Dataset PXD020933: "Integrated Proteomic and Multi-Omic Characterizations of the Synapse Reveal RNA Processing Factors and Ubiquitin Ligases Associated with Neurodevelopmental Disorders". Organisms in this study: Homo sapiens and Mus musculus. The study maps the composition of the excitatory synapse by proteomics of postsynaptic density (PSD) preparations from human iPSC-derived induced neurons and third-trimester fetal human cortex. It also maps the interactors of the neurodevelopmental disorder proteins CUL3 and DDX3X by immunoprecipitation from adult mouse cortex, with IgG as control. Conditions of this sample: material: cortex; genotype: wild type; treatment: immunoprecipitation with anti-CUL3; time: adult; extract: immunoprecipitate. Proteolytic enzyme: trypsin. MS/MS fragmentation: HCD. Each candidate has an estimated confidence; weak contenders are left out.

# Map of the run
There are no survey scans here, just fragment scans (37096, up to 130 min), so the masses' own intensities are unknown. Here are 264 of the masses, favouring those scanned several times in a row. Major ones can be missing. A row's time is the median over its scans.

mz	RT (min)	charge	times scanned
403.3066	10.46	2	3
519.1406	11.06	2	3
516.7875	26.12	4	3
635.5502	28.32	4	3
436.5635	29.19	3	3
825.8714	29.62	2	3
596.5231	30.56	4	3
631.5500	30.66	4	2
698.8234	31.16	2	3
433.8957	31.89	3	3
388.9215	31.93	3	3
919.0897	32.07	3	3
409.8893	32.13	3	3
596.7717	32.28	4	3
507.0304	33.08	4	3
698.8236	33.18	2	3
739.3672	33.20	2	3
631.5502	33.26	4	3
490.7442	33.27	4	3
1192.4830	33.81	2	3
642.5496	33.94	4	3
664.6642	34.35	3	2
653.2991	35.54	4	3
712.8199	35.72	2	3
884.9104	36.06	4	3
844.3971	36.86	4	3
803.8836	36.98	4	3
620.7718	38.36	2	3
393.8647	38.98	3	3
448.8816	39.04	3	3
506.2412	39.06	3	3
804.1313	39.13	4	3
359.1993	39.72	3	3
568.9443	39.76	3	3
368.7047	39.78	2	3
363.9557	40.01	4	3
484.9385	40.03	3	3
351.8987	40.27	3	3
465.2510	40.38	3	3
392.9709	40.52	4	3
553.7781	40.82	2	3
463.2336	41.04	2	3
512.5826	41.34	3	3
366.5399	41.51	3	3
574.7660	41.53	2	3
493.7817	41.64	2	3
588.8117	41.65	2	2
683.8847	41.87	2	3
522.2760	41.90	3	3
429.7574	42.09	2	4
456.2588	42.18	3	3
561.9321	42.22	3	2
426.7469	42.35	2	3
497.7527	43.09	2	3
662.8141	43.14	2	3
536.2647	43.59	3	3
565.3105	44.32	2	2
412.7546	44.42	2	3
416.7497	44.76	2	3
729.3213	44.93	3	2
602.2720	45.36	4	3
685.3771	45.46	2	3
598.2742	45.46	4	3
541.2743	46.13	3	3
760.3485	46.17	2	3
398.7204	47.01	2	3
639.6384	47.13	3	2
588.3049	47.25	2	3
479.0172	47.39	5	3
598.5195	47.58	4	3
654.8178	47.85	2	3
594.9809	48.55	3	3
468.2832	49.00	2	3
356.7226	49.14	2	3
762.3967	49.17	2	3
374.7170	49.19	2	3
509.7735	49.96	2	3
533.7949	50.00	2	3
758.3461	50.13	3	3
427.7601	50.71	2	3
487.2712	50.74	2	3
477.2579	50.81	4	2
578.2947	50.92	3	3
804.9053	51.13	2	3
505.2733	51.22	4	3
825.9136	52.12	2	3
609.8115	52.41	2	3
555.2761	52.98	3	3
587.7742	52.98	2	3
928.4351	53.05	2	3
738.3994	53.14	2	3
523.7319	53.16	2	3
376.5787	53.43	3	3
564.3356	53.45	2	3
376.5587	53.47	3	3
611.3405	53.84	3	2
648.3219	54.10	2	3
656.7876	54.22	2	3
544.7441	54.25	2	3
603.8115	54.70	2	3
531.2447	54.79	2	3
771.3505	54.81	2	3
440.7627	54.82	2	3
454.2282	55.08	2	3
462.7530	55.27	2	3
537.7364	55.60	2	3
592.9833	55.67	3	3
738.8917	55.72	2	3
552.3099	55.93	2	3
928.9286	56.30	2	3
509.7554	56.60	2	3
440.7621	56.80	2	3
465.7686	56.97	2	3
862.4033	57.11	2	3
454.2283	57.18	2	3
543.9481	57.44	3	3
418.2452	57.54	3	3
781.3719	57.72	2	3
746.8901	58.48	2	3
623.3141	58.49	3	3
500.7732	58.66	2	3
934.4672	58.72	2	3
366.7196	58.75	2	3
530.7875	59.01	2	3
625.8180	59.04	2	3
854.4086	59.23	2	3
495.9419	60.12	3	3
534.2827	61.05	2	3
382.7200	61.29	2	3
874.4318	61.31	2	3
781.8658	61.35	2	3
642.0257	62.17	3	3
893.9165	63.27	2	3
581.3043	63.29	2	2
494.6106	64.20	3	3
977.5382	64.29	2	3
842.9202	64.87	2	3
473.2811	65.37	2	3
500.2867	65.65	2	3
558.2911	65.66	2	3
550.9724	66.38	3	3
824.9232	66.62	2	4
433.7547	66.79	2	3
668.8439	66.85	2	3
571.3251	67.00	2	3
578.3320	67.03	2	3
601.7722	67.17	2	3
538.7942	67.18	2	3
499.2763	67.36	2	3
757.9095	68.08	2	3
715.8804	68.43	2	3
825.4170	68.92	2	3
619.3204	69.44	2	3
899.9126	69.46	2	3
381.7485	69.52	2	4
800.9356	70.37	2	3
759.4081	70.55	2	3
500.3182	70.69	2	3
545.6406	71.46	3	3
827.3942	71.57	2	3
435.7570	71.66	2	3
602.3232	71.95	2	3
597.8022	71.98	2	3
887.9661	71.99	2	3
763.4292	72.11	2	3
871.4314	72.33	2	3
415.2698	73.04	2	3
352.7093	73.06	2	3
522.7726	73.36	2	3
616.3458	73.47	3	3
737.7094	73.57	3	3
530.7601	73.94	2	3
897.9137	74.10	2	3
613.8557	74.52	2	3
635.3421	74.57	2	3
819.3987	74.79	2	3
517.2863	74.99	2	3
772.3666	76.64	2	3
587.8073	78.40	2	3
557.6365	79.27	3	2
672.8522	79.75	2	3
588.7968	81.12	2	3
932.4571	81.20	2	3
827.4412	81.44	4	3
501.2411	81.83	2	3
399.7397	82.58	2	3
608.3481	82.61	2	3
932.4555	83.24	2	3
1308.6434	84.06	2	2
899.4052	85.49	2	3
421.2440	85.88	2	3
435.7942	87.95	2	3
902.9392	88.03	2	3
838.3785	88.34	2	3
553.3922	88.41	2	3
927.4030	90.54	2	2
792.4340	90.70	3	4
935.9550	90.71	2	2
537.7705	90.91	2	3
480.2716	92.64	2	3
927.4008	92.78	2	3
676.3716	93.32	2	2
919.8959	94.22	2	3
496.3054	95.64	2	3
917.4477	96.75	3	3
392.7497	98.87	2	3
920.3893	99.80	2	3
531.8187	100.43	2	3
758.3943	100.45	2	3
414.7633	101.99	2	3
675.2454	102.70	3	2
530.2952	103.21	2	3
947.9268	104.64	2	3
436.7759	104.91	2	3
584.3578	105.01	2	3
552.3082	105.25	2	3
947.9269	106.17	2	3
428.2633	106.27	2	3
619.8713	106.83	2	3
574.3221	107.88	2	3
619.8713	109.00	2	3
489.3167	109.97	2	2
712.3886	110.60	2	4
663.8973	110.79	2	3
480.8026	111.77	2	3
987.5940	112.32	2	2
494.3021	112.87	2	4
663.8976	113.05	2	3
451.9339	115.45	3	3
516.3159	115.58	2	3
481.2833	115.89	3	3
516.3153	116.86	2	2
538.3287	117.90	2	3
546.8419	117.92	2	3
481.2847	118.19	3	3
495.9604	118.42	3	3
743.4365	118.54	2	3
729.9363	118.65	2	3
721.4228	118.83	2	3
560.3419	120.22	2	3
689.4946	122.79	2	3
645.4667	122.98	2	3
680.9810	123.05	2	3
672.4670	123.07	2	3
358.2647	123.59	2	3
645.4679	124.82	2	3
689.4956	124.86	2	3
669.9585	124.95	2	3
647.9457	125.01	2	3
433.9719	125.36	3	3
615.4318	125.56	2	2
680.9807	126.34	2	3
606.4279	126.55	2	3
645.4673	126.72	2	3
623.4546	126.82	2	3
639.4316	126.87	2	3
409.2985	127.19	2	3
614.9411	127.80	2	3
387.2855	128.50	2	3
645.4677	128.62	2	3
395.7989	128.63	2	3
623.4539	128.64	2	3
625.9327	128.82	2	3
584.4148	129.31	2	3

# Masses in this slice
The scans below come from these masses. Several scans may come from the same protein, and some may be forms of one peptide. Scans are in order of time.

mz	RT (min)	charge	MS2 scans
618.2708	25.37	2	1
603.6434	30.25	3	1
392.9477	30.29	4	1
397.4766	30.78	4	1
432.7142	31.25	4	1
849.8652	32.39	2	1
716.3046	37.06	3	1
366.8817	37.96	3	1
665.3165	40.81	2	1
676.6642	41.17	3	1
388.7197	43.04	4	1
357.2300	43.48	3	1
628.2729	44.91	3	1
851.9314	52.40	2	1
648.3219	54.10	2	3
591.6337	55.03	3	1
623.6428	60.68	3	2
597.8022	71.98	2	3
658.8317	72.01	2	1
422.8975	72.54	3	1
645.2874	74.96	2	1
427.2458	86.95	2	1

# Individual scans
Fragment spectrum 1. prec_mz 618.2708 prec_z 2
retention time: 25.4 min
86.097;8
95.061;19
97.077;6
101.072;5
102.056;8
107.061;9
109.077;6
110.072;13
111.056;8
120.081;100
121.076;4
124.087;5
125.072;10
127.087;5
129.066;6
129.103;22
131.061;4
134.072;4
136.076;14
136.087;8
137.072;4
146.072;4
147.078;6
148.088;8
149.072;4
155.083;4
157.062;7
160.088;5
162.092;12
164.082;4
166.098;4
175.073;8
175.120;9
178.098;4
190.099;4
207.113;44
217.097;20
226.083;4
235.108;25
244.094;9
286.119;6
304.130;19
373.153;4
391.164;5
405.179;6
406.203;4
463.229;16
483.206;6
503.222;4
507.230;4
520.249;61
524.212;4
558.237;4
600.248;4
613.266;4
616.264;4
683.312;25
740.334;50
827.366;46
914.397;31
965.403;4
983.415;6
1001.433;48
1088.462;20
Top hit: FSSSSGYGGGSSR (0.99)
Identified fragments: Imm-F 120.081, Imm-Y 136.076, SS-CO internal 147.078, SS-H2O internal 157.062, SS internal 175.073, y1 175.120, a2 207.113, b2-H2O 217.097, b2 235.108, b3-H2O 304.130, b4-H2O 391.164, y9-H2O++ 405.179, y4 406.203, y5 463.229, y6-NH3 503.222, y6 520.249, y7 683.312, y8 740.334, y9 827.366, y10 914.397, y11-H2O 983.415, y11 1001.433, y12 1088.462

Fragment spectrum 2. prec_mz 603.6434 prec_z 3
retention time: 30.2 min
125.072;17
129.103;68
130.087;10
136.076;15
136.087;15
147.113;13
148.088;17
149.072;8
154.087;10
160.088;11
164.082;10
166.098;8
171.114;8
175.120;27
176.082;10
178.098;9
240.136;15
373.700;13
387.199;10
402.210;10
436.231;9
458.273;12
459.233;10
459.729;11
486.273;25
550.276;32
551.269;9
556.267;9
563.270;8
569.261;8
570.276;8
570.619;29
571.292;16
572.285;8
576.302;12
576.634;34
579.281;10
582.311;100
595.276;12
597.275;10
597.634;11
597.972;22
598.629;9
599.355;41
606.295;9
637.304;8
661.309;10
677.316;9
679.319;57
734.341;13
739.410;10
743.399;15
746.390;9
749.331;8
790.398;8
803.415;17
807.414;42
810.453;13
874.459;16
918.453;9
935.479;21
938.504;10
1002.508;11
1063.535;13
Top hit: RTEVLM(+15.99)GAQKENFNR (0.99)
Identified fragments: y1 175.120, b6++ 373.700, b3 387.199, b7++ 402.210, y3 436.231, a4 458.273, y7-H2O++ 459.233, y7-NH3++ 459.729, b4 486.273, y4 550.276, precursor-CH4SO+++ 582.311, y10-NH3++ 597.275, precursor-H2O+++ 597.634, precursor-NH3+++ 597.972, b5 599.355, y5-H2O 661.309, y5 679.319, b7-CH4SO 739.410, b6 746.390, y6-NH3 790.398, b7 803.415, y6 807.414, b8-CH4SO 810.453, b8 874.459, y7-NH3 918.453, y7 935.479, b9 1002.508, y9 1063.535

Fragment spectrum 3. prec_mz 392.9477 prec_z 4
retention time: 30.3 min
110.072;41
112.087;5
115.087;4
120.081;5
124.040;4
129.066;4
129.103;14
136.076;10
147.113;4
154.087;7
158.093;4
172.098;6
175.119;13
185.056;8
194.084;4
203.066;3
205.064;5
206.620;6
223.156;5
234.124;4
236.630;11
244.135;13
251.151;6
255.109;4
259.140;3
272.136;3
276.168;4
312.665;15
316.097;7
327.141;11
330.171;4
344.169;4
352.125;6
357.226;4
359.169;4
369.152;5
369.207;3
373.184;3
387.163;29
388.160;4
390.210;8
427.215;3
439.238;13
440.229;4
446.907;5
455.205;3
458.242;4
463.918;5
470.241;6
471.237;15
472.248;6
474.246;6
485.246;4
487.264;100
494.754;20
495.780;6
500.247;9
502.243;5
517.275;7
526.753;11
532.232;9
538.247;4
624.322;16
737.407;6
Top hit: DDRIQGM(+15.99)LHPNTR (0.99)
Identified fragments: Imm-H 110.072, Imm-R-NH3 112.087, y1-NH3 158.093, y1 175.119, b3++ 194.084, a2 203.066, GM(+15.99) internal 205.064, LH-CO internal 223.156, y4++ 244.135, LH internal 251.151, y2-NH3 259.140, DR internal 272.136, y2 276.168, y5++ 312.665, a3 359.169, b3-H2O 369.152, y6++ 369.207, y3-NH3 373.184, b3 387.163, y3 390.210, y8-CH4SO++ 439.238, y11+++ 446.907, GM(+15.99)LH internal 455.205, y4-NH3 470.241, y8++ 471.237, y12+++ 485.246, y4 487.264, b4 500.247, y9-NH3++ 526.753, y5 624.322, y6 737.407

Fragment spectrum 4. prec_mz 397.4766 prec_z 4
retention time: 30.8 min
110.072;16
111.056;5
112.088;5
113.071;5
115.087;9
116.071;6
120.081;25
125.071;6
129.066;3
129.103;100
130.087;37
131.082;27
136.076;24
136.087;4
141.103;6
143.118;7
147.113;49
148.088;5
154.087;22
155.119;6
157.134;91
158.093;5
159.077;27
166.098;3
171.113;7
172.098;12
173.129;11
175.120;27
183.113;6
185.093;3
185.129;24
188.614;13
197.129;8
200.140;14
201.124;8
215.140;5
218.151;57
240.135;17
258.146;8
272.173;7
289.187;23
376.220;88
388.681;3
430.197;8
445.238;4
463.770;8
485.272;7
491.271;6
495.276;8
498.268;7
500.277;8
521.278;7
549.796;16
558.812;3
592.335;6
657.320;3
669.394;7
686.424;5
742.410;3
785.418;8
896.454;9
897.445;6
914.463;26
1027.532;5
Top hit: AIEKNLKEDGISAAK (0.99)
Identified fragments: y1-H2O 129.103, y1-NH3 130.087, SA-CO internal 131.082, GI-CO internal 143.118, y1 147.113, a2 157.134, SA internal 159.077, GI internal 171.113, b2 185.129, y4++ 188.614, y2-H2O 200.140, y2-NH3 201.124, y2 218.151, EK-H2O internal 240.135, EK internal 258.146, y3 289.187, y4 376.220, KEDG internal 430.197, b8++ 463.770, IEKN internal 485.272, b10++ 549.796, b6 669.394

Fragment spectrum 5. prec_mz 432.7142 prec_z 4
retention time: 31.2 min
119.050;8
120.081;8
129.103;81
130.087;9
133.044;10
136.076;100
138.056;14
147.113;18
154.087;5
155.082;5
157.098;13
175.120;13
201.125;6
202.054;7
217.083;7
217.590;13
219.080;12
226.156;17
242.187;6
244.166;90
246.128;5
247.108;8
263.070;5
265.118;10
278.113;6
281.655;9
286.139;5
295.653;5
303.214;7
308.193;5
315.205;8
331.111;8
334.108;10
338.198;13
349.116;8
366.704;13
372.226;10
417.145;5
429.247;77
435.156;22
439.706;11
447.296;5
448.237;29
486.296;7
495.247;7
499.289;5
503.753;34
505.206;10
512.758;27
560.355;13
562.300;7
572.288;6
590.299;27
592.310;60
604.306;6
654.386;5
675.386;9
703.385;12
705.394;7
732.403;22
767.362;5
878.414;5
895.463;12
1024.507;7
Top hit: AM(+15.99)DTLGVEYGDKERK (0.99)
Identified fragments: y1-H2O 129.103, y1-NH3 130.087, Imm-Y 136.076, y1 147.113, b2-CH4SO 155.082, b2 219.080, GVE internal 286.139, y2 303.214, b3 334.108, y5++ 338.198, y6++ 366.704, b4-H2O 417.145, b4 435.156, y7++ 448.237, y8-H2O++ 503.753, y8++ 512.758, y4 560.355, y5 675.386, y6 732.403, y7 895.463, y8 1024.507

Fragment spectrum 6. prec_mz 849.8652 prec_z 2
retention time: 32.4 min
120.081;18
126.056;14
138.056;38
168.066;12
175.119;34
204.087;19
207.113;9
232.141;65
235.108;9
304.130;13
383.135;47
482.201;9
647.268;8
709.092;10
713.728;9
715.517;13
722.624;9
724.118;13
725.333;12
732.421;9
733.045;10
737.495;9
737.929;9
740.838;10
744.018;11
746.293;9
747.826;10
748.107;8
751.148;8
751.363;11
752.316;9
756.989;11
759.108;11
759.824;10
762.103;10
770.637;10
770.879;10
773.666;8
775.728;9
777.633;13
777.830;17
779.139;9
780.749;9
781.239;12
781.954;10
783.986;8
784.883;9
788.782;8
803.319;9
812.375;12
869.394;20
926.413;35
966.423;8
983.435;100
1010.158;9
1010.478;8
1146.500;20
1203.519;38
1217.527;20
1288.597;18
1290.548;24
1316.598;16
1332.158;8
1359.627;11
Against scan 1, the neutral mass is about 463.19 Da heavier. The peaks in common include that scan's b2 and y1. Shifted by that mass: scan 1's y4 to 869.394 (y8 here), y5 to 926.413 (y9 here), y6 to 983.435 (y10 here), y7 to 1146.500 (y11 here), y8 to 1203.519 (y12 here).
Top hit: FSSSSGYGGGSSRVC(+47.98)GR (0.90)
Identified fragments: Imm-F 120.081, y1 175.119, a2 207.113, y2 232.141, b2 235.108, b3-H2O 304.130, y3 383.135, y4 482.201, y6 725.333, y7 812.375, y8 869.394, y9 926.413, y10 983.435, y11 1146.500, y12 1203.519, b13 1217.527, a14 1288.597, y13 1290.548, b14 1316.598

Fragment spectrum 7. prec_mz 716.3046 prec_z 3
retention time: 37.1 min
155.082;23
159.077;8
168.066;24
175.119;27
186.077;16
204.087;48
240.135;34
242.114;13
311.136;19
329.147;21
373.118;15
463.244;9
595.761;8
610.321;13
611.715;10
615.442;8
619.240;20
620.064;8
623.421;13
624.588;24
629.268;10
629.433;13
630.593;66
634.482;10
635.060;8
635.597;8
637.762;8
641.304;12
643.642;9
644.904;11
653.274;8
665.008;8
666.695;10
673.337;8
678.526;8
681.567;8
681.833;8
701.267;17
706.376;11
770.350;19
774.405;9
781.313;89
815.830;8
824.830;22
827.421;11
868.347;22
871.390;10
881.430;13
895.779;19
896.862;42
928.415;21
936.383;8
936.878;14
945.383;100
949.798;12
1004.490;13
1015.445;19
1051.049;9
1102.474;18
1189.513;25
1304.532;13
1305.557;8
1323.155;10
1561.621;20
Top hit: GTVPGSSPC(+57.02)DSSSGTC(+57.02)FC(+57.02)KR (0.99)
Identified fragments: PG internal 155.082, b2 159.077, y1 175.119, b3-H2O 240.135, PGS internal 242.114, PGSS internal 329.147, PC(+57.02)D internal 373.118, y3 463.244, y4 610.321, y17+++ 630.593, y5 770.350, y13++ 781.313, y14-H2O++ 815.830, y14++ 824.830, y15++ 868.347, y6 871.390, y16++ 896.862, y7 928.415, y17-H2O++ 936.383, y17-NH3++ 936.878, y17++ 945.383, y8 1015.445, y9 1102.474, y10 1189.513, y11 1304.532, y13 1561.621

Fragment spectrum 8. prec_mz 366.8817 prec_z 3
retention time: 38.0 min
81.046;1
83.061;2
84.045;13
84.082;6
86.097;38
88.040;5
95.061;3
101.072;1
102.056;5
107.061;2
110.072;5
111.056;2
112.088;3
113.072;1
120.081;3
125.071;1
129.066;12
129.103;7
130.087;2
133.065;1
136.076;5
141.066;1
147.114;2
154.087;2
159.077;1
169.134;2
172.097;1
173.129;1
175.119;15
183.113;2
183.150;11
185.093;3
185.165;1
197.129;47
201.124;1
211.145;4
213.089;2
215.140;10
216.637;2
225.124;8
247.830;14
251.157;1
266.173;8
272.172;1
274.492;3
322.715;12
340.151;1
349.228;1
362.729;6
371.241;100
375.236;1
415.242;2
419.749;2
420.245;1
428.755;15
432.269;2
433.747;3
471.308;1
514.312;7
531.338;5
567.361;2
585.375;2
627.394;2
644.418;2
Top hit: EIDPIVTRR (0.60); or ELDPIVTRR (0.35)
These differ only by I and L, which have the same mass.
Identified fragments, assuming the first: Imm-E-H2O 84.045, Imm-L/I 86.097, Imm-D 88.040, a1 102.056, Imm-R-NH3 112.088, VT-CO internal 173.129, y1 175.119, VT-H2O internal 183.113, PI-CO internal 183.150, DP-CO internal 185.093, VT internal 201.124, PI internal 211.145, DP internal 213.089, a2 215.140, y3++ 216.637, b2-H2O 225.124, y6+++ 247.830, y4++ 266.173, y5++ 322.715, b3-H2O 340.151, y6-NH3++ 362.729, y6++ 371.241, y3-NH3 415.242, y7-H2O++ 419.749, y7-NH3++ 420.245, y7++ 428.755, y3 432.269, y4-NH3 514.312, y4 531.338, PIVTR internal 567.361, y5-NH3 627.394, y5 644.418

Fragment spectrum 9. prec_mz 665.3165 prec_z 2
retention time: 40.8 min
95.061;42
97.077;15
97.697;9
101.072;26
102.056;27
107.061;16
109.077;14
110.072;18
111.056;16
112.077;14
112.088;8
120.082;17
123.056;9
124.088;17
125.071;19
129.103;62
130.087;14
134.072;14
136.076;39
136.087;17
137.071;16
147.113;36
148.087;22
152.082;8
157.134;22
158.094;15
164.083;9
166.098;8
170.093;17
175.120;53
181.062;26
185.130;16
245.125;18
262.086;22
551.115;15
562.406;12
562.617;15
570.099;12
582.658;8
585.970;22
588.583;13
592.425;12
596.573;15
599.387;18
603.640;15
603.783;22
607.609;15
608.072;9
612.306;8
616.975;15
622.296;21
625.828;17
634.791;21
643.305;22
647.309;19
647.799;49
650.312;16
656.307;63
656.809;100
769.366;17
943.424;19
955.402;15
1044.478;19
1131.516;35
Top hit: (+42.01)-RSTSSFSC(+57.02)LSR (0.90)
Identified fragments: Imm-R-NH3 112.088, Imm-F 120.082, y1-NH3 158.094, y1 175.120, y2-NH3 245.125, y5 622.296, precursor-H2O++ 656.307, precursor-NH3++ 656.809, y6 769.366, y8 943.424, b8 955.402, y9 1044.478, y10 1131.516

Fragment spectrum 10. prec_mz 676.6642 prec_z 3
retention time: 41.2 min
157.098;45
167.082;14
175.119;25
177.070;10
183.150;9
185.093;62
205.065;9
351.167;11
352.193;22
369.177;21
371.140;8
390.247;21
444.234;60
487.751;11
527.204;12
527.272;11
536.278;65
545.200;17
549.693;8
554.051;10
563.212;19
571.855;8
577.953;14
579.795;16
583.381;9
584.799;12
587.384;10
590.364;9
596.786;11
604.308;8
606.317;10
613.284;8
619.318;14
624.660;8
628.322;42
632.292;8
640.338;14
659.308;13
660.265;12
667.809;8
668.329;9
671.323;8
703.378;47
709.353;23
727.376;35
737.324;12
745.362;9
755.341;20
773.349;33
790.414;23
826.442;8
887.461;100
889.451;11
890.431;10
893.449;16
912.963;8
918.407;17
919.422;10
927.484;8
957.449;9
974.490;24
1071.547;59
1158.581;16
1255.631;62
Top hit: M(+15.99)GPSSSPIPSPSPSPTDSKR (0.99)
Identified fragments: PS-CO internal 157.098, PS-H2O internal 167.082, y1 175.119, a2 177.070, PS internal 185.093, b2 205.065, y6++ 352.193, PSPS internal 369.177, b4-H2O 371.140, y3 390.247, y8++ 444.234, y9++ 487.751, y10-H2O++ 527.272, y10++ 536.278, b6-H2O 545.200, b6 563.212, y11++ 579.795, y5 606.317, y12-H2O++ 619.318, y12++ 628.322, b7 660.265, y6 703.378, b8-CH4SO 709.353, a8 745.362, b8-H2O 755.341, b8 773.349, y7 790.414, y8 887.461, b10 957.449, y9 974.490, y10 1071.547, y11 1158.581, y12 1255.631

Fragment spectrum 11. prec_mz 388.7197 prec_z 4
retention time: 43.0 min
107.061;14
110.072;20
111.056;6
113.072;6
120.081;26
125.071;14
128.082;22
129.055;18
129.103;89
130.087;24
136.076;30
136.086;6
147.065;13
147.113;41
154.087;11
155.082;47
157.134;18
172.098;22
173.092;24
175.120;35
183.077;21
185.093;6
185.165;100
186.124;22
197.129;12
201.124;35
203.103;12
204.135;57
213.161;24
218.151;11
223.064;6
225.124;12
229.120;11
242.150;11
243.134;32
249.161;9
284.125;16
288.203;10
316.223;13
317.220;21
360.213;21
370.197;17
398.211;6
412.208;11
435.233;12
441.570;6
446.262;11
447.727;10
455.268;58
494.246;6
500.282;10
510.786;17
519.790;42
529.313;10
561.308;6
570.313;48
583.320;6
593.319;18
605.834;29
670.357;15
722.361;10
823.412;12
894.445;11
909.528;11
Top hit: LVEATEGLRHEIGK (0.99)
Identified fragments: Imm-H 110.072, y1-H2O 129.103, y1-NH3 130.087, y1 147.113, a2 185.165, y2-H2O 186.124, y2 204.135, b2 213.161, y3 317.220, y4 446.262, y8++ 455.268, y9-H2O++ 510.786, y9++ 519.790, y10-H2O++ 561.308, y10++ 570.313, y5 583.320, y11++ 605.834, y12++ 670.357, y8 909.528

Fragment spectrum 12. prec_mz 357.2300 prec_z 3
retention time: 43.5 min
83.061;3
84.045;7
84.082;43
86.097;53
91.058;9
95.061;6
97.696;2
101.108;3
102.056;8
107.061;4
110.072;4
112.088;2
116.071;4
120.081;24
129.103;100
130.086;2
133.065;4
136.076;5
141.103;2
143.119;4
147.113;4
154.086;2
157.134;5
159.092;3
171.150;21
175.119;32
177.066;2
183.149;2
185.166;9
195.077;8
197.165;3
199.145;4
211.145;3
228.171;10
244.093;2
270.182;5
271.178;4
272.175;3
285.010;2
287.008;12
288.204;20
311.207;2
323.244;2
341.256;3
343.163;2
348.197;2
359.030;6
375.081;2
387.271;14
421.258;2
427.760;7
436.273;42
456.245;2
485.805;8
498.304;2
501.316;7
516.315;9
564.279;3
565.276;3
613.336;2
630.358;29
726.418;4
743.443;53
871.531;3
Top hit: VVKLNEVIR (0.99)
Identified fragments: Imm-E-H2O 84.045, Imm-K-NH3 84.082, Imm-L/I 86.097, Imm-K 101.108, Imm-E 102.056, Imm-R-NH3 112.088, a2 171.150, y1 175.119, b2 199.145, VK internal 228.171, NE internal 244.093, y2-NH3 271.178, y2 288.204, VKL internal 341.256, NEV internal 343.163, y3 387.271, y7-NH3++ 427.760, y7++ 436.273, LNEV internal 456.245, y8++ 485.805, y4-H2O 498.304, y4 516.315, y5-NH3 613.336, y5 630.358, y6-NH3 726.418, y6 743.443, y7 871.531

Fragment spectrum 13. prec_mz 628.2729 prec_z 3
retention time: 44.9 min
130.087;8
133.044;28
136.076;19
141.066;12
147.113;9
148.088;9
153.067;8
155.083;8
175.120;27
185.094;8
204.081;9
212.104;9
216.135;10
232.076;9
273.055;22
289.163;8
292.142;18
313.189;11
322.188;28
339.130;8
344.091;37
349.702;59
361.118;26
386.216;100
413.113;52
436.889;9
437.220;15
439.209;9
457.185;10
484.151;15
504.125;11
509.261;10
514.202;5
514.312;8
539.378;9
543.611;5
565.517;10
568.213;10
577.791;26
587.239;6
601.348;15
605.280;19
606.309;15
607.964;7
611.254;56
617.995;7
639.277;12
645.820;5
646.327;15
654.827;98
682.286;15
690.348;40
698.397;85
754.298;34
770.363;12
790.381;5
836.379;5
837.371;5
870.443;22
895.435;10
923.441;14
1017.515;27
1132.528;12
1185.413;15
Top hit: C(+39.99)EAC(+57.02)APGHFGDPSKPGGR (0.75)
Identified fragments: Imm-C(cam) 133.044, PG internal 155.083, y1 175.120, PS internal 185.094, AC(+57.02)-CO internal 204.081, PGG internal 212.104, SK internal 216.135, AC(+57.02) internal 232.076, b2 273.055, y3 289.163, PGH internal 292.142, PSK internal 313.189, b3 344.091, y7++ 349.702, EAC(+57.02) internal 361.118, y4 386.216, PGHF internal 439.209, HFGD internal 457.185, b4 504.125, y10++ 509.261, y5 514.312, y11++ 577.791, y6 601.348, y13-H2O++ 645.820, y13++ 654.827, y14++ 690.348, y7 698.397, y15++ 770.363, y9 870.443, y10 1017.515, b11 1185.413

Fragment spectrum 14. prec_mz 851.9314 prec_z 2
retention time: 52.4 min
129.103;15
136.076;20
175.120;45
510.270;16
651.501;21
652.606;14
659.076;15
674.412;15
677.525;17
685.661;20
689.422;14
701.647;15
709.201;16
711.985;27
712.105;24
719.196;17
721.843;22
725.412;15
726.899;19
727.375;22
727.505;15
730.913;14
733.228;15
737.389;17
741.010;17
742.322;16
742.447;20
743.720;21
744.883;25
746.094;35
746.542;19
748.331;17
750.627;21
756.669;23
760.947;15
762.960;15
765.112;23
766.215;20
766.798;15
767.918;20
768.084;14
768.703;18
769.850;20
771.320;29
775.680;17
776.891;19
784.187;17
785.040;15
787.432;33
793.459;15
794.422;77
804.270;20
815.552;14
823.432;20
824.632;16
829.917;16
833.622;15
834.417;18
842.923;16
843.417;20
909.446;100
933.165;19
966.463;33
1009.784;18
Top hit: (-17.03)-QLREQVGDQYQTVR (0.90)
Identified fragments: Imm-Y 136.076, y1 175.120, b4 510.270, b6 737.389, b7 794.422, precursor-H2O++ 842.923, precursor-NH3++ 843.417, b8 909.446, y8 966.463

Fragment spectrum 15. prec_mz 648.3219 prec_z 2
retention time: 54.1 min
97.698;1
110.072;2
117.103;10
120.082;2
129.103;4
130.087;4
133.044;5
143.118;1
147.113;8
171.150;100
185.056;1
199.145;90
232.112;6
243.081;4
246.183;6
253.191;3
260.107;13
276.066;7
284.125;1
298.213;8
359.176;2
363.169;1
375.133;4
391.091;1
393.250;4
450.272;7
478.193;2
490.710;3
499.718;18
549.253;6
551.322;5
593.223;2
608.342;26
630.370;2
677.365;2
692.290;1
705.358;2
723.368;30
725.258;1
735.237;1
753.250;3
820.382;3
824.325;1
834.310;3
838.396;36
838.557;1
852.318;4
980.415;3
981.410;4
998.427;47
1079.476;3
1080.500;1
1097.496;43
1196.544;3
Top hit: VVVC(+57.02)DN(+0.98)GTGFVK (0.99)
Identified fragments: Imm-F 120.082, y1-H2O 129.103, y1-NH3 130.087, Imm-C(cam) 133.044, y1 147.113, a2 171.150, b2 199.145, VC(+57.02)-CO internal 232.112, y2 246.183, VC(+57.02) internal 260.107, C(+57.02)D internal 276.066, b3 298.213, VVC(+57.02) internal 359.176, GTGF internal 363.169, VC(+57.02)D internal 375.133, C(+57.02)DN(+0.98) internal 391.091, y3 393.250, y4 450.272, y9-H2O++ 490.710, y9++ 499.718, y10++ 549.253, y5 551.322, y6 608.342, y7-H2O 705.358, y7 723.368, y8-H2O 820.382, y8 838.396, y9-H2O 980.415, y9-NH3 981.410, y9 998.427, y10-H2O 1079.476, y10 1097.496

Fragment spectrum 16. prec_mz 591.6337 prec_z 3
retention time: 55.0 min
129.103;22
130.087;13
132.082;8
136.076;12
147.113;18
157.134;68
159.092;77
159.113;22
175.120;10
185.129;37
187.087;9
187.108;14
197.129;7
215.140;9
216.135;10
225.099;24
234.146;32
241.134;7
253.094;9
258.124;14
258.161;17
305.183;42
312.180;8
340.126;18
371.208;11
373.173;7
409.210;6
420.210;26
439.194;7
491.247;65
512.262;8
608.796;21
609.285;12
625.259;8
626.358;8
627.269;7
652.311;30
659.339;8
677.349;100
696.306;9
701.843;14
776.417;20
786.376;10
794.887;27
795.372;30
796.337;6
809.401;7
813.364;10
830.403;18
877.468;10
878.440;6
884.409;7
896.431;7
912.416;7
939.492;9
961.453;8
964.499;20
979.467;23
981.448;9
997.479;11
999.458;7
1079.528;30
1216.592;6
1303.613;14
Top hit: LAWVSHDSTVSVADASK (0.99)
Identified fragments: y1-H2O 129.103, y1-NH3 130.087, y1 147.113, a2 157.134, Imm-W 159.092, VS-CO internal 159.113, b2 185.129, VS internal 187.108, y2-H2O 216.135, SH internal 225.099, y2 234.146, HD internal 253.094, AW internal 258.124, y3 305.183, SHD internal 340.126, b3 371.208, SVAD internal 373.173, y4 420.210, VSHD internal 439.194, y5 491.247, y12++ 608.796, y13++ 652.311, y7-H2O 659.339, y7 677.349, y14++ 701.843, y8 776.417, y15-NH3++ 786.376, y15++ 794.887, b7 809.401, y16++ 830.403, y9 877.468, b8 896.431, y10 964.499, b9-H2O 979.467, b9 997.479, y11 1079.528, y12 1216.592, y13 1303.613

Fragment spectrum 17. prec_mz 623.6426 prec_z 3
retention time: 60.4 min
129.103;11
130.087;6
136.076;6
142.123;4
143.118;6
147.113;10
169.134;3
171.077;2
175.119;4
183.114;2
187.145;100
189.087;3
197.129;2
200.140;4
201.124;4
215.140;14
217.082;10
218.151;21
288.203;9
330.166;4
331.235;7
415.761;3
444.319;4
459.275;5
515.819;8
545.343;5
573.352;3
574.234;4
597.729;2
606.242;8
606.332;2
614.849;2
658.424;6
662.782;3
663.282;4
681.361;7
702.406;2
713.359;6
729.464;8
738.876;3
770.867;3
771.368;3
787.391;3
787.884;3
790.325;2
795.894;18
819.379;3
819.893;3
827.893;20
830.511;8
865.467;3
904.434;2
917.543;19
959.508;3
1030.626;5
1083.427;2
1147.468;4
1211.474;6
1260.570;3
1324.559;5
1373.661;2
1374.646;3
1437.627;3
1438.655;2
Top hit: TLNDM(+15.99)RQEYEQ(+0.98)LIAK (0.98)
Identified fragments: y1-H2O 129.103, y1-NH3 130.087, Imm-Y 136.076, y1 147.113, a2 187.145, b2-H2O 197.129, y2-H2O 200.140, y2-NH3 201.124, b2 215.140, y2 218.151, y3 331.235, y4 444.319, y11-CH4SO++ 681.361, y6 702.406, y11++ 713.359, y12-CH4SO++ 738.876, y12++ 770.867, y12++ 13C 771.368, y13-CH4SO++ 795.894, y13-NH3++ 819.379, y13++ 827.893, y7 865.467

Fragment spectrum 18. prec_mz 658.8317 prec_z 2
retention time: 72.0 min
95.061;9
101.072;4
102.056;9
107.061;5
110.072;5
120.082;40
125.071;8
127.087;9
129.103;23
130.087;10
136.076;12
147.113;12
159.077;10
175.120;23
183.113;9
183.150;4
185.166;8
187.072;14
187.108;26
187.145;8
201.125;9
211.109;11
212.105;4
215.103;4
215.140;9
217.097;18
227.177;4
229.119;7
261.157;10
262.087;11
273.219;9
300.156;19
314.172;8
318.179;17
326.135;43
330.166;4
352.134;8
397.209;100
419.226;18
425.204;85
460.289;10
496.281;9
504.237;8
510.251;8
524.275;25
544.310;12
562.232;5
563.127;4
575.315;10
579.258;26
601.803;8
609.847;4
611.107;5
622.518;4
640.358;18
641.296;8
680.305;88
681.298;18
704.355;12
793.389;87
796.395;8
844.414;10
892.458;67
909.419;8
Top hit: (-17.03)-QVDVVITC(+57.02)TGNK (0.99)
Identified fragments: Imm-Q 101.072, y1-H2O 129.103, y1-NH3 130.087, y1 147.113, TG internal 159.077, a2 183.113, VD-CO internal 187.108, IT-CO internal 187.145, b2 211.109, VD internal 215.103, IT internal 215.140, y2 261.157, TC(+57.02) internal 262.087, VDV internal 314.172, y3 318.179, b3 326.135, a4 397.209, y4 419.226, b4 425.204, a5 496.281, b5 524.275, y5-NH3 562.232, y5 579.258, y6 680.305, y7 793.389, y8 892.458
Likely also present: FGM(+15.99)LDTIDGPGM(+15.99)EDTALR, charge 3, m/z 657.63; its peaks: y1 175.120, b3 352.134, y4 460.289, y5 575.315, b6 681.298, y6 704.355

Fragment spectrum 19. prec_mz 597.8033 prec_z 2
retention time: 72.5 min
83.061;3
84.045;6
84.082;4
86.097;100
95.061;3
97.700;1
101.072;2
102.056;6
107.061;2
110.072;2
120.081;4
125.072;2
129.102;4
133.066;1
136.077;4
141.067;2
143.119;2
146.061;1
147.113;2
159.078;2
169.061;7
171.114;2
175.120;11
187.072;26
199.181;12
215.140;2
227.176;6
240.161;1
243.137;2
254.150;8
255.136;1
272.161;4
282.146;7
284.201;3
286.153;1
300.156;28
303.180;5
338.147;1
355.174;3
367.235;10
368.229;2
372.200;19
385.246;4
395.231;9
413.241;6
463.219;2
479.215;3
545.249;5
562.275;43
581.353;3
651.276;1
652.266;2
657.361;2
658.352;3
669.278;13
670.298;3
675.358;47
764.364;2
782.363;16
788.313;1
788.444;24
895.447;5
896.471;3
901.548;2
Top hit: none found

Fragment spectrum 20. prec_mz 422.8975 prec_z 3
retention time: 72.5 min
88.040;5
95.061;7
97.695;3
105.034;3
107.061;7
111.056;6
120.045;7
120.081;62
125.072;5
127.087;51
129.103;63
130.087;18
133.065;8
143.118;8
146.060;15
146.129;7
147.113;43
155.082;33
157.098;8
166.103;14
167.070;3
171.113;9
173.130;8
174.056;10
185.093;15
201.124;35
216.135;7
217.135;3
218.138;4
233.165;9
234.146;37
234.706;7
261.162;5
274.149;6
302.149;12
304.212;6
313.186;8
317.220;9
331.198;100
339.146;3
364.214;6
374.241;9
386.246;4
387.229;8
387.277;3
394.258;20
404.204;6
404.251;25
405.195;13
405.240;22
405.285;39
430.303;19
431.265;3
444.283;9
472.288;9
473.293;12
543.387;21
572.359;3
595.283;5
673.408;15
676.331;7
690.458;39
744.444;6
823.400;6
Top hit: DIKW(+3.99)EFIPSK (0.85)
Identified fragments: a1 88.040, Imm-F 120.081, y1-H2O 129.103, y1-NH3 130.087, y1 147.113, y3-H2O++ 157.098, y3++ 166.103, a2 201.124, y2-H2O 216.135, y2 234.146, b4++ 274.149, y3-H2O 313.186, y3 331.198, y4 444.283, b5 676.331, b6 823.400

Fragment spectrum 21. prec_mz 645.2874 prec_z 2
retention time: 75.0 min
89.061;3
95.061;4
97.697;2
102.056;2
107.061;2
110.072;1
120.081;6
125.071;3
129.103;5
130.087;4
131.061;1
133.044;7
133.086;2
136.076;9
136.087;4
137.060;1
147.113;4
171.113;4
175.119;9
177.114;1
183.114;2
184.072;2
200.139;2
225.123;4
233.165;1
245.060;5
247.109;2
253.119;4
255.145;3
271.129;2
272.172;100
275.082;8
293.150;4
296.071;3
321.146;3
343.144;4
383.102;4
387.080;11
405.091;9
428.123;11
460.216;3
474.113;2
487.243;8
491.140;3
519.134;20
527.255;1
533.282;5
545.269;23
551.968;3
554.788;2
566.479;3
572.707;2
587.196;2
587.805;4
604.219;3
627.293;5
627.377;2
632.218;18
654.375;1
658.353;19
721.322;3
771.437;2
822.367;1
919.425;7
Top hit: C(+39.99)TC(+57.02)NLLGTDPR (0.75)
Identified fragments: Imm-C(cam) 133.044, LG internal 171.113, y1 175.119, b2 245.060, y2-NH3 255.145, y2 272.172, C(+57.02)N internal 275.082, b3-H2O 387.080, b3 405.091, a4 491.140, b4 519.134, y5-H2O 527.255, y5 545.269, a5 604.219, b5 632.218, y6 658.353, y7 771.437

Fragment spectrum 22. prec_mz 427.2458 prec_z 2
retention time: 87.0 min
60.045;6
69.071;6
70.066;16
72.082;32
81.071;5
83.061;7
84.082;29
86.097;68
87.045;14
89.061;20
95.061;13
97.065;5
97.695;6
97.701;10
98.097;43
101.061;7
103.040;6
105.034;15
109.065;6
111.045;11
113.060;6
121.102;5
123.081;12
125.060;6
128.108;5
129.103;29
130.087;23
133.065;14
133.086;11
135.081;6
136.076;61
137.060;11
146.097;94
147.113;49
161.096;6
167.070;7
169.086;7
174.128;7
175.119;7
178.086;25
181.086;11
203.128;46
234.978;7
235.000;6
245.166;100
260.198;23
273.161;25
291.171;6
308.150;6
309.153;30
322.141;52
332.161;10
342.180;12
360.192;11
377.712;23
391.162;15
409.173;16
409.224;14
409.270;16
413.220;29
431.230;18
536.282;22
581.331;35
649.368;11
Top hit: (+26.02)-VFSAYIK (0.85)
Identified fragments: Imm-S 60.045, Imm-V 72.082, Imm-K-NH3 84.082, Imm-L/I 86.097, a1 98.097, y1-H2O 129.103, y1-NH3 130.087, Imm-Y 136.076, y1 147.113, a2 245.166, y2 260.198, b2 273.161, y5++ 291.171, SAY internal 322.141, b3-H2O 342.180, b3 360.192, b4-H2O 413.220, b4 431.230, y5 581.331

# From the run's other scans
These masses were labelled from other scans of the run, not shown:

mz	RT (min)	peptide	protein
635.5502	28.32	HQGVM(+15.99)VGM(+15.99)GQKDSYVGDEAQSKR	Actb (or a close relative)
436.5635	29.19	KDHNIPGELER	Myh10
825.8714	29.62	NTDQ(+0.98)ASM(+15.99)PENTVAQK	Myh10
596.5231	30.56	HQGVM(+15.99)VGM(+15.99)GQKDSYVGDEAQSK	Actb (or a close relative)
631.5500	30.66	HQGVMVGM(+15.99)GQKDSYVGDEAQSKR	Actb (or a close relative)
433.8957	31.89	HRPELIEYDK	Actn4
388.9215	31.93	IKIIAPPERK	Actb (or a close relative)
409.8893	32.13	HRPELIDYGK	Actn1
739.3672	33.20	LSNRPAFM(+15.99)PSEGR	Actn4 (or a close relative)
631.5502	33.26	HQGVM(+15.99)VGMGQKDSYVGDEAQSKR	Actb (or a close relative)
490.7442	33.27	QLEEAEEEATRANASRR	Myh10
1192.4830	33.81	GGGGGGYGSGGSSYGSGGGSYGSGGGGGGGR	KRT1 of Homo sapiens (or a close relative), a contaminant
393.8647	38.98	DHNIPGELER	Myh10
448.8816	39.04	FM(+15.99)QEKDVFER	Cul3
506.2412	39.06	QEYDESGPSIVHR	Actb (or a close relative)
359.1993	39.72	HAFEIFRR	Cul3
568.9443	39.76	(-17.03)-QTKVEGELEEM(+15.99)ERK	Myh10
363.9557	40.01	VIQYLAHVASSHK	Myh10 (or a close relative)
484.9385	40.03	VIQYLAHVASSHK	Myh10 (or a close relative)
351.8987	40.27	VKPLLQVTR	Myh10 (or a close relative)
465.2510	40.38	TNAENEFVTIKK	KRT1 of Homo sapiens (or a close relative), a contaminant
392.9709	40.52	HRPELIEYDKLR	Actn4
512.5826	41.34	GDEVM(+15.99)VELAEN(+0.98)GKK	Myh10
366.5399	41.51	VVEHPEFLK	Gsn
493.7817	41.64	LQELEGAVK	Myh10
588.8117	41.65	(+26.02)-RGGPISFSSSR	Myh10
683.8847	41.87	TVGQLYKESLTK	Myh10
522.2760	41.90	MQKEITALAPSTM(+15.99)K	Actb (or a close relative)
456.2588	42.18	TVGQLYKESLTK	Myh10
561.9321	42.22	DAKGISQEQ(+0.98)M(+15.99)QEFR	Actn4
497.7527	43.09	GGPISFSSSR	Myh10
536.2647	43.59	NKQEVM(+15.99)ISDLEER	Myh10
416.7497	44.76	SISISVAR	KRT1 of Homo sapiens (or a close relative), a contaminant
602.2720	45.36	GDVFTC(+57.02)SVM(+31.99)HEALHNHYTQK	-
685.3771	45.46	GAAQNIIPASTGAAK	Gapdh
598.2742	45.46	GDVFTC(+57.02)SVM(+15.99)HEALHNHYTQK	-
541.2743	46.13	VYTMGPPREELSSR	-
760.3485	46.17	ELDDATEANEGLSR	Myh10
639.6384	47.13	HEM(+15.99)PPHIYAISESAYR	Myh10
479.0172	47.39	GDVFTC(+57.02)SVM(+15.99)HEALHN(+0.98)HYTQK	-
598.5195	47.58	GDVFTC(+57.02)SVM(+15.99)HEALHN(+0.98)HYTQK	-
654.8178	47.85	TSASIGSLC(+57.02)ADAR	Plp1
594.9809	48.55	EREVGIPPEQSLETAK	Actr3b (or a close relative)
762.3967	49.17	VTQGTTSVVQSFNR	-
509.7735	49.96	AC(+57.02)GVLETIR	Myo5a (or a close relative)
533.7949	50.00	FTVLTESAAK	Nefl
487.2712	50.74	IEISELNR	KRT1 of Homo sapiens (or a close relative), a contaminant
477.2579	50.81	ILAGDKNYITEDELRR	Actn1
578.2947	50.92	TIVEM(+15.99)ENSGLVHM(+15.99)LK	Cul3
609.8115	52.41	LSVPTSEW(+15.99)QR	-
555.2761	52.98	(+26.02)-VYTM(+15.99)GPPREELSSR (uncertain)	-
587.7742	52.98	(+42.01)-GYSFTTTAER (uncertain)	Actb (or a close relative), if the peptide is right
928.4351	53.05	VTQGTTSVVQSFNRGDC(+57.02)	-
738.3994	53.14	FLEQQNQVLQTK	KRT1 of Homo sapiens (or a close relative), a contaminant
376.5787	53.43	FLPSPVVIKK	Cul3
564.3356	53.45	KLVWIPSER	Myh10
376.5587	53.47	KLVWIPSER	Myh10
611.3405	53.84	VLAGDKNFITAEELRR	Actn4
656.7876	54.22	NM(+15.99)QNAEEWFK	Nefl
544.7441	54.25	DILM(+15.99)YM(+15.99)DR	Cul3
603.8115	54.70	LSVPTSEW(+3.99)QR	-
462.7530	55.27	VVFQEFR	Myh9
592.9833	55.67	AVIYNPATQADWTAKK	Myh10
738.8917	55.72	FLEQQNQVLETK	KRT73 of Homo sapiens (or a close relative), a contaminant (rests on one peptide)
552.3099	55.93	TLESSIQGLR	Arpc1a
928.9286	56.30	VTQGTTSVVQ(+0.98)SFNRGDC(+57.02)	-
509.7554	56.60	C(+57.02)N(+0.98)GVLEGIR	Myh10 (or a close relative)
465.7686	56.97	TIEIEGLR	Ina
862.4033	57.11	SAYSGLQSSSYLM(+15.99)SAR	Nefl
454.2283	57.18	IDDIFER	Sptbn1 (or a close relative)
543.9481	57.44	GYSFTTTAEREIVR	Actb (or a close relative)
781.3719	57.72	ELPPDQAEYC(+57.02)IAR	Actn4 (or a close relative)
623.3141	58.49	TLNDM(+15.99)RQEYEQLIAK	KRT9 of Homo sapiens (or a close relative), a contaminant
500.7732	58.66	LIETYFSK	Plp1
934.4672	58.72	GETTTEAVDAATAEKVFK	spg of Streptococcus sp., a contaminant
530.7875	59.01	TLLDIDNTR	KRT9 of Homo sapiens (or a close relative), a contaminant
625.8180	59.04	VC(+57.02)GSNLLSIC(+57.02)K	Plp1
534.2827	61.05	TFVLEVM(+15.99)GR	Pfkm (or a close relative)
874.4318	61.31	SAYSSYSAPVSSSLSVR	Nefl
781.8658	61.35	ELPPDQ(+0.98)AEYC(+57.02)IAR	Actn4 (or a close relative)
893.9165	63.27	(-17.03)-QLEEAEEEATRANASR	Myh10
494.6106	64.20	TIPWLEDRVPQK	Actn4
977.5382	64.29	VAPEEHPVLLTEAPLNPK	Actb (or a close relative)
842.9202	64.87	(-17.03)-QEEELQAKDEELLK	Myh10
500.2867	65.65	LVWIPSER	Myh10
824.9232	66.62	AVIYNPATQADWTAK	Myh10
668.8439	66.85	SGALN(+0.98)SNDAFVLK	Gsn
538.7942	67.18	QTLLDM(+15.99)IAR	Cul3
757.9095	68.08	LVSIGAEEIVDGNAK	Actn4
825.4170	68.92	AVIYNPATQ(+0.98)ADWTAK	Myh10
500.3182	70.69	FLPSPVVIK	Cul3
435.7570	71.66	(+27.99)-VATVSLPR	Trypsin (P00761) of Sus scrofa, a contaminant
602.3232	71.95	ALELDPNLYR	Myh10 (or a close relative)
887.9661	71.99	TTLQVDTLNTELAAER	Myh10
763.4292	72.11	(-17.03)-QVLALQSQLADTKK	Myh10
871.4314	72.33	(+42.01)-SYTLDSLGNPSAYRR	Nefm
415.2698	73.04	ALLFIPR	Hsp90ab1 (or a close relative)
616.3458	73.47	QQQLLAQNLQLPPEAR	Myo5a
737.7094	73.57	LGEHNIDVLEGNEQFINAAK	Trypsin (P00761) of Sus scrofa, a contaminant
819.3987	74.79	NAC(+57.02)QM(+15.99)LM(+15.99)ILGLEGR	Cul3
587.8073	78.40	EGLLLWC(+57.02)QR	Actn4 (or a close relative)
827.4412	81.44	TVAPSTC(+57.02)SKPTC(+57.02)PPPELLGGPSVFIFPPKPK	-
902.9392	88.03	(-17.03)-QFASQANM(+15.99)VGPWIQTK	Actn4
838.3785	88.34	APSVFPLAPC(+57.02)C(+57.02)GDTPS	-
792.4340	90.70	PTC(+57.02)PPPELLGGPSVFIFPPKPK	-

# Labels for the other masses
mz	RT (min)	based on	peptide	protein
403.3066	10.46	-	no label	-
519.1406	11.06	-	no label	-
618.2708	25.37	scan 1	FSSSSGYGGGSSR	KRT9 of Homo sapiens (or a close relative), a contaminant
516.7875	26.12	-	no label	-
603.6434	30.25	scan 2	RTEVLM(+15.99)GAQKENFNR	Lamb2
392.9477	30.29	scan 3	DDRIQGM(+15.99)LHPNTR	Lamb2
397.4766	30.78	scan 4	AIEKNLKEDGISAAK	Gnao1
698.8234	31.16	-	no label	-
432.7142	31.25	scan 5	AM(+15.99)DTLGVEYGDKERK	Gnao1
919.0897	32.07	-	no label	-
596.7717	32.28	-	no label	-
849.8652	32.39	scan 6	FSSSSGYGGGSSRVC(+47.98)GR	KRT9 of Homo sapiens (or a close relative), a contaminant
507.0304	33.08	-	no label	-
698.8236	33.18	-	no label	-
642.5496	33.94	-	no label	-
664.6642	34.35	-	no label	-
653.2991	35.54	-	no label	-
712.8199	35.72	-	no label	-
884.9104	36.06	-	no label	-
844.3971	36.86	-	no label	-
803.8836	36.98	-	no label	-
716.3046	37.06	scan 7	GTVPGSSPC(+57.02)DSSSGTC(+57.02)FC(+57.02)KR	Lamb2
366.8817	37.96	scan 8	EIDPIVTRR (I or L uncertain)	Lama2 (or a close relative)
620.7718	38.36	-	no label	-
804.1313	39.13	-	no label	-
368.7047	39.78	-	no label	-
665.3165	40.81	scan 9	(+42.01)-RSTSSFSC(+57.02)LSR	KRT2 of Homo sapiens (or a close relative), a contaminant
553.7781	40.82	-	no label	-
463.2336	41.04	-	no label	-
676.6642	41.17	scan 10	M(+15.99)GPSSSPIPSPSPSPTDSKR	Prkcg
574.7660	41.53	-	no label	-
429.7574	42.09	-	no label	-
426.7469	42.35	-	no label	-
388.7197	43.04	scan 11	LVEATEGLRHEIGK	Lamb2
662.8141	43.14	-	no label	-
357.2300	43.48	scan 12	VVKLNEVIR	Ahcyl1
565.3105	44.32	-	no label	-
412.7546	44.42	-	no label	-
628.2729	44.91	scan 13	C(+39.99)EAC(+57.02)APGHFGDPSKPGGR (uncertain)	Lamb2, if the peptide is right
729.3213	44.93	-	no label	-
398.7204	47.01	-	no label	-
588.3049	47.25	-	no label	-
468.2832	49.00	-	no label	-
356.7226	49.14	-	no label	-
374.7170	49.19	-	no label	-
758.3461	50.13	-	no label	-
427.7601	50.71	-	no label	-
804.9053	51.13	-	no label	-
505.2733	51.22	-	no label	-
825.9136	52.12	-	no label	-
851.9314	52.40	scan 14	(-17.03)-QLREQVGDQYQTVR	Lamb2
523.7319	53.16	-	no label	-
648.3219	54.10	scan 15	VVVC(+57.02)DN(+0.98)GTGFVK	Actr2
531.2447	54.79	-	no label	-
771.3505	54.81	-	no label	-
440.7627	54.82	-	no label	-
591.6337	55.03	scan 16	LAWVSHDSTVSVADASK	Arpc1a
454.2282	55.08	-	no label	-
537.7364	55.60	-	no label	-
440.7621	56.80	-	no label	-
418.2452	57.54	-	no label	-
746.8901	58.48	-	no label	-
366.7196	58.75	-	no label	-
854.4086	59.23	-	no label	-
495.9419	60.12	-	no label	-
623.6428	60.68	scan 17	TLNDM(+15.99)RQEYEQ(+0.98)LIAK	KRT9 of Homo sapiens (or a close relative), a contaminant
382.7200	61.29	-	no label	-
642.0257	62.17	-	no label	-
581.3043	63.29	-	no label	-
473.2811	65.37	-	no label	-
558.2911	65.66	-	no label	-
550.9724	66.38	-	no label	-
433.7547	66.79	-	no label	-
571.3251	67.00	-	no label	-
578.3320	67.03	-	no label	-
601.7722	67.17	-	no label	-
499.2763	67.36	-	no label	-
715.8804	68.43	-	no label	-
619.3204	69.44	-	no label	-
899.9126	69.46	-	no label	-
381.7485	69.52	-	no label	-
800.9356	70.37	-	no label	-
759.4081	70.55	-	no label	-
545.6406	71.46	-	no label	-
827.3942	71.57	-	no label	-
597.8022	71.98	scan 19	no label	-
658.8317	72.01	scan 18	(-17.03)-QVDVVITC(+57.02)TGNK	Ahcyl1
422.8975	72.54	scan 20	DIKW(+3.99)EFIPSK	Atp6v1a
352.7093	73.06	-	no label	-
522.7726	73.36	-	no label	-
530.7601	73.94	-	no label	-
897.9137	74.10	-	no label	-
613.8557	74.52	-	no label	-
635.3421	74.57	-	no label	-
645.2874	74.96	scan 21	C(+39.99)TC(+57.02)NLLGTDPR (uncertain)	Lamb2, if the peptide is right
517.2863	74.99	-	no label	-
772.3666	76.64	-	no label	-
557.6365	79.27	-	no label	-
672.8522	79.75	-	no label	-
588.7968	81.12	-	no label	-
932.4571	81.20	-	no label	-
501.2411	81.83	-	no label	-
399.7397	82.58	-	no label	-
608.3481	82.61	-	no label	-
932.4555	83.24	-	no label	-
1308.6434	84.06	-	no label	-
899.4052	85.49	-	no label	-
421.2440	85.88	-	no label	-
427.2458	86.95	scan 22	(+26.02)-VFSAYIK	Arpc1a
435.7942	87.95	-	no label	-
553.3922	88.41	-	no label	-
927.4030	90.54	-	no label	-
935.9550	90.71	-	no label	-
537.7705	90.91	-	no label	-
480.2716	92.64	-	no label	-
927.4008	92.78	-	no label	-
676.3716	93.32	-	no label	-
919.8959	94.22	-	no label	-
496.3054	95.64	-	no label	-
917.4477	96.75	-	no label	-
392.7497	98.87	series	probably an ethoxylated polymer, one of a series 44.026 Da apart in neutral mass	-
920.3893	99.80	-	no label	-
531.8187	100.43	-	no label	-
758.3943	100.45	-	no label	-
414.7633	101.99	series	probably an ethoxylated polymer, one of a series 44.026 Da apart in neutral mass	-
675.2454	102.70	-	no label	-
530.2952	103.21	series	probably an ethoxylated polymer, one of a series 44.026 Da apart in neutral mass	-
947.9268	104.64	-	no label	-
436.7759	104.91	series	probably an ethoxylated polymer, one of a series 44.026 Da apart in neutral mass	-
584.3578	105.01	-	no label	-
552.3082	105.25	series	probably an ethoxylated polymer, one of a series 44.026 Da apart in neutral mass	-
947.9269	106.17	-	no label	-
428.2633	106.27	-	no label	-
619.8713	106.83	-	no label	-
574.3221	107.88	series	probably an ethoxylated polymer, one of a series 44.026 Da apart in neutral mass	-
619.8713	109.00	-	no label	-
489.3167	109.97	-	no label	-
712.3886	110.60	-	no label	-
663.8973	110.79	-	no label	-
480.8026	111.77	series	probably an ethoxylated polymer, one of a series 44.026 Da apart in neutral mass	-
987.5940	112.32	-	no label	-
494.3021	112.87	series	probably an ethoxylated polymer, one of a series 44.026 Da apart in neutral mass	-
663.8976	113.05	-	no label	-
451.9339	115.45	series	probably an ethoxylated polymer, one of a series 44.026 Da apart in neutral mass	-
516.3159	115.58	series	probably an ethoxylated polymer, one of a series 44.026 Da apart in neutral mass	-
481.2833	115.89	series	probably an ethoxylated polymer, one of a series 44.026 Da apart in neutral mass	-
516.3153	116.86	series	probably an ethoxylated polymer, one of a series 44.026 Da apart in neutral mass	-
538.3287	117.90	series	probably an ethoxylated polymer, one of a series 44.026 Da apart in neutral mass	-
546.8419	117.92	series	probably an ethoxylated polymer, one of a series 44.026 Da apart in neutral mass	-
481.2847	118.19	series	probably an ethoxylated polymer, one of a series 44.026 Da apart in neutral mass	-
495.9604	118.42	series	probably an ethoxylated polymer, one of a series 44.026 Da apart in neutral mass	-
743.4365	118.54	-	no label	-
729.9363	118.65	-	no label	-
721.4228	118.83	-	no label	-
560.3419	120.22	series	probably an ethoxylated polymer, one of a series 44.026 Da apart in neutral mass	-
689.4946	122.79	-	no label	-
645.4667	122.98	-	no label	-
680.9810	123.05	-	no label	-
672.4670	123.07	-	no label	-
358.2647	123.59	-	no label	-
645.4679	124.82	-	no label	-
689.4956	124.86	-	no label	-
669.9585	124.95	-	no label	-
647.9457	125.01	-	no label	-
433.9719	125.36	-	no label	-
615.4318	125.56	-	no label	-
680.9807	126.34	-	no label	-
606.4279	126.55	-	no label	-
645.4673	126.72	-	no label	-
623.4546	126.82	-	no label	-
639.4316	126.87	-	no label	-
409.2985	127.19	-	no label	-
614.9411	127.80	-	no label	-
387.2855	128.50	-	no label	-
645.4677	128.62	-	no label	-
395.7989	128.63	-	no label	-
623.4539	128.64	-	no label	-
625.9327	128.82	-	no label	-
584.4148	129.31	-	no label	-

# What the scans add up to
- Scans 1, 6 and 17: 3 peptides of Keratin, type I cytoskeletal 9 (KRT9, P35527, Homo sapiens), a common contaminant. These scans cover residues 47-63 and 322-336 of its 623 residues.
- Scans 2, 3, 7, 11 and 14: 5 peptides of Laminin subunit beta-2 (Lamb2, Q61292). These scans cover residues 479-498, 664-676, 1259-1272, 1368-1382 and 1702-1715 of its 1799 residues. Scans 13 and 21 may belong here too.
- Scans 4 and 5: 2 peptides of Guanine nucleotide-binding protein G(o) subunit alpha (Gnao1, P18872). These scans cover residues 18-32 and 87-101 of its 354 residues.
- Scans 12 and 18: 2 peptides of S-adenosylhomocysteine hydrolase-like protein 1 (Ahcyl1, Q80SW1). These scans cover residues 357-377 of its 530 residues.
- Scans 16 and 22: 2 peptides of Actin-related protein 2/3 complex subunit 1A (Arpc1a, Q9R0Q6). These scans cover residues 168-174 and 219-235 of its 370 residues.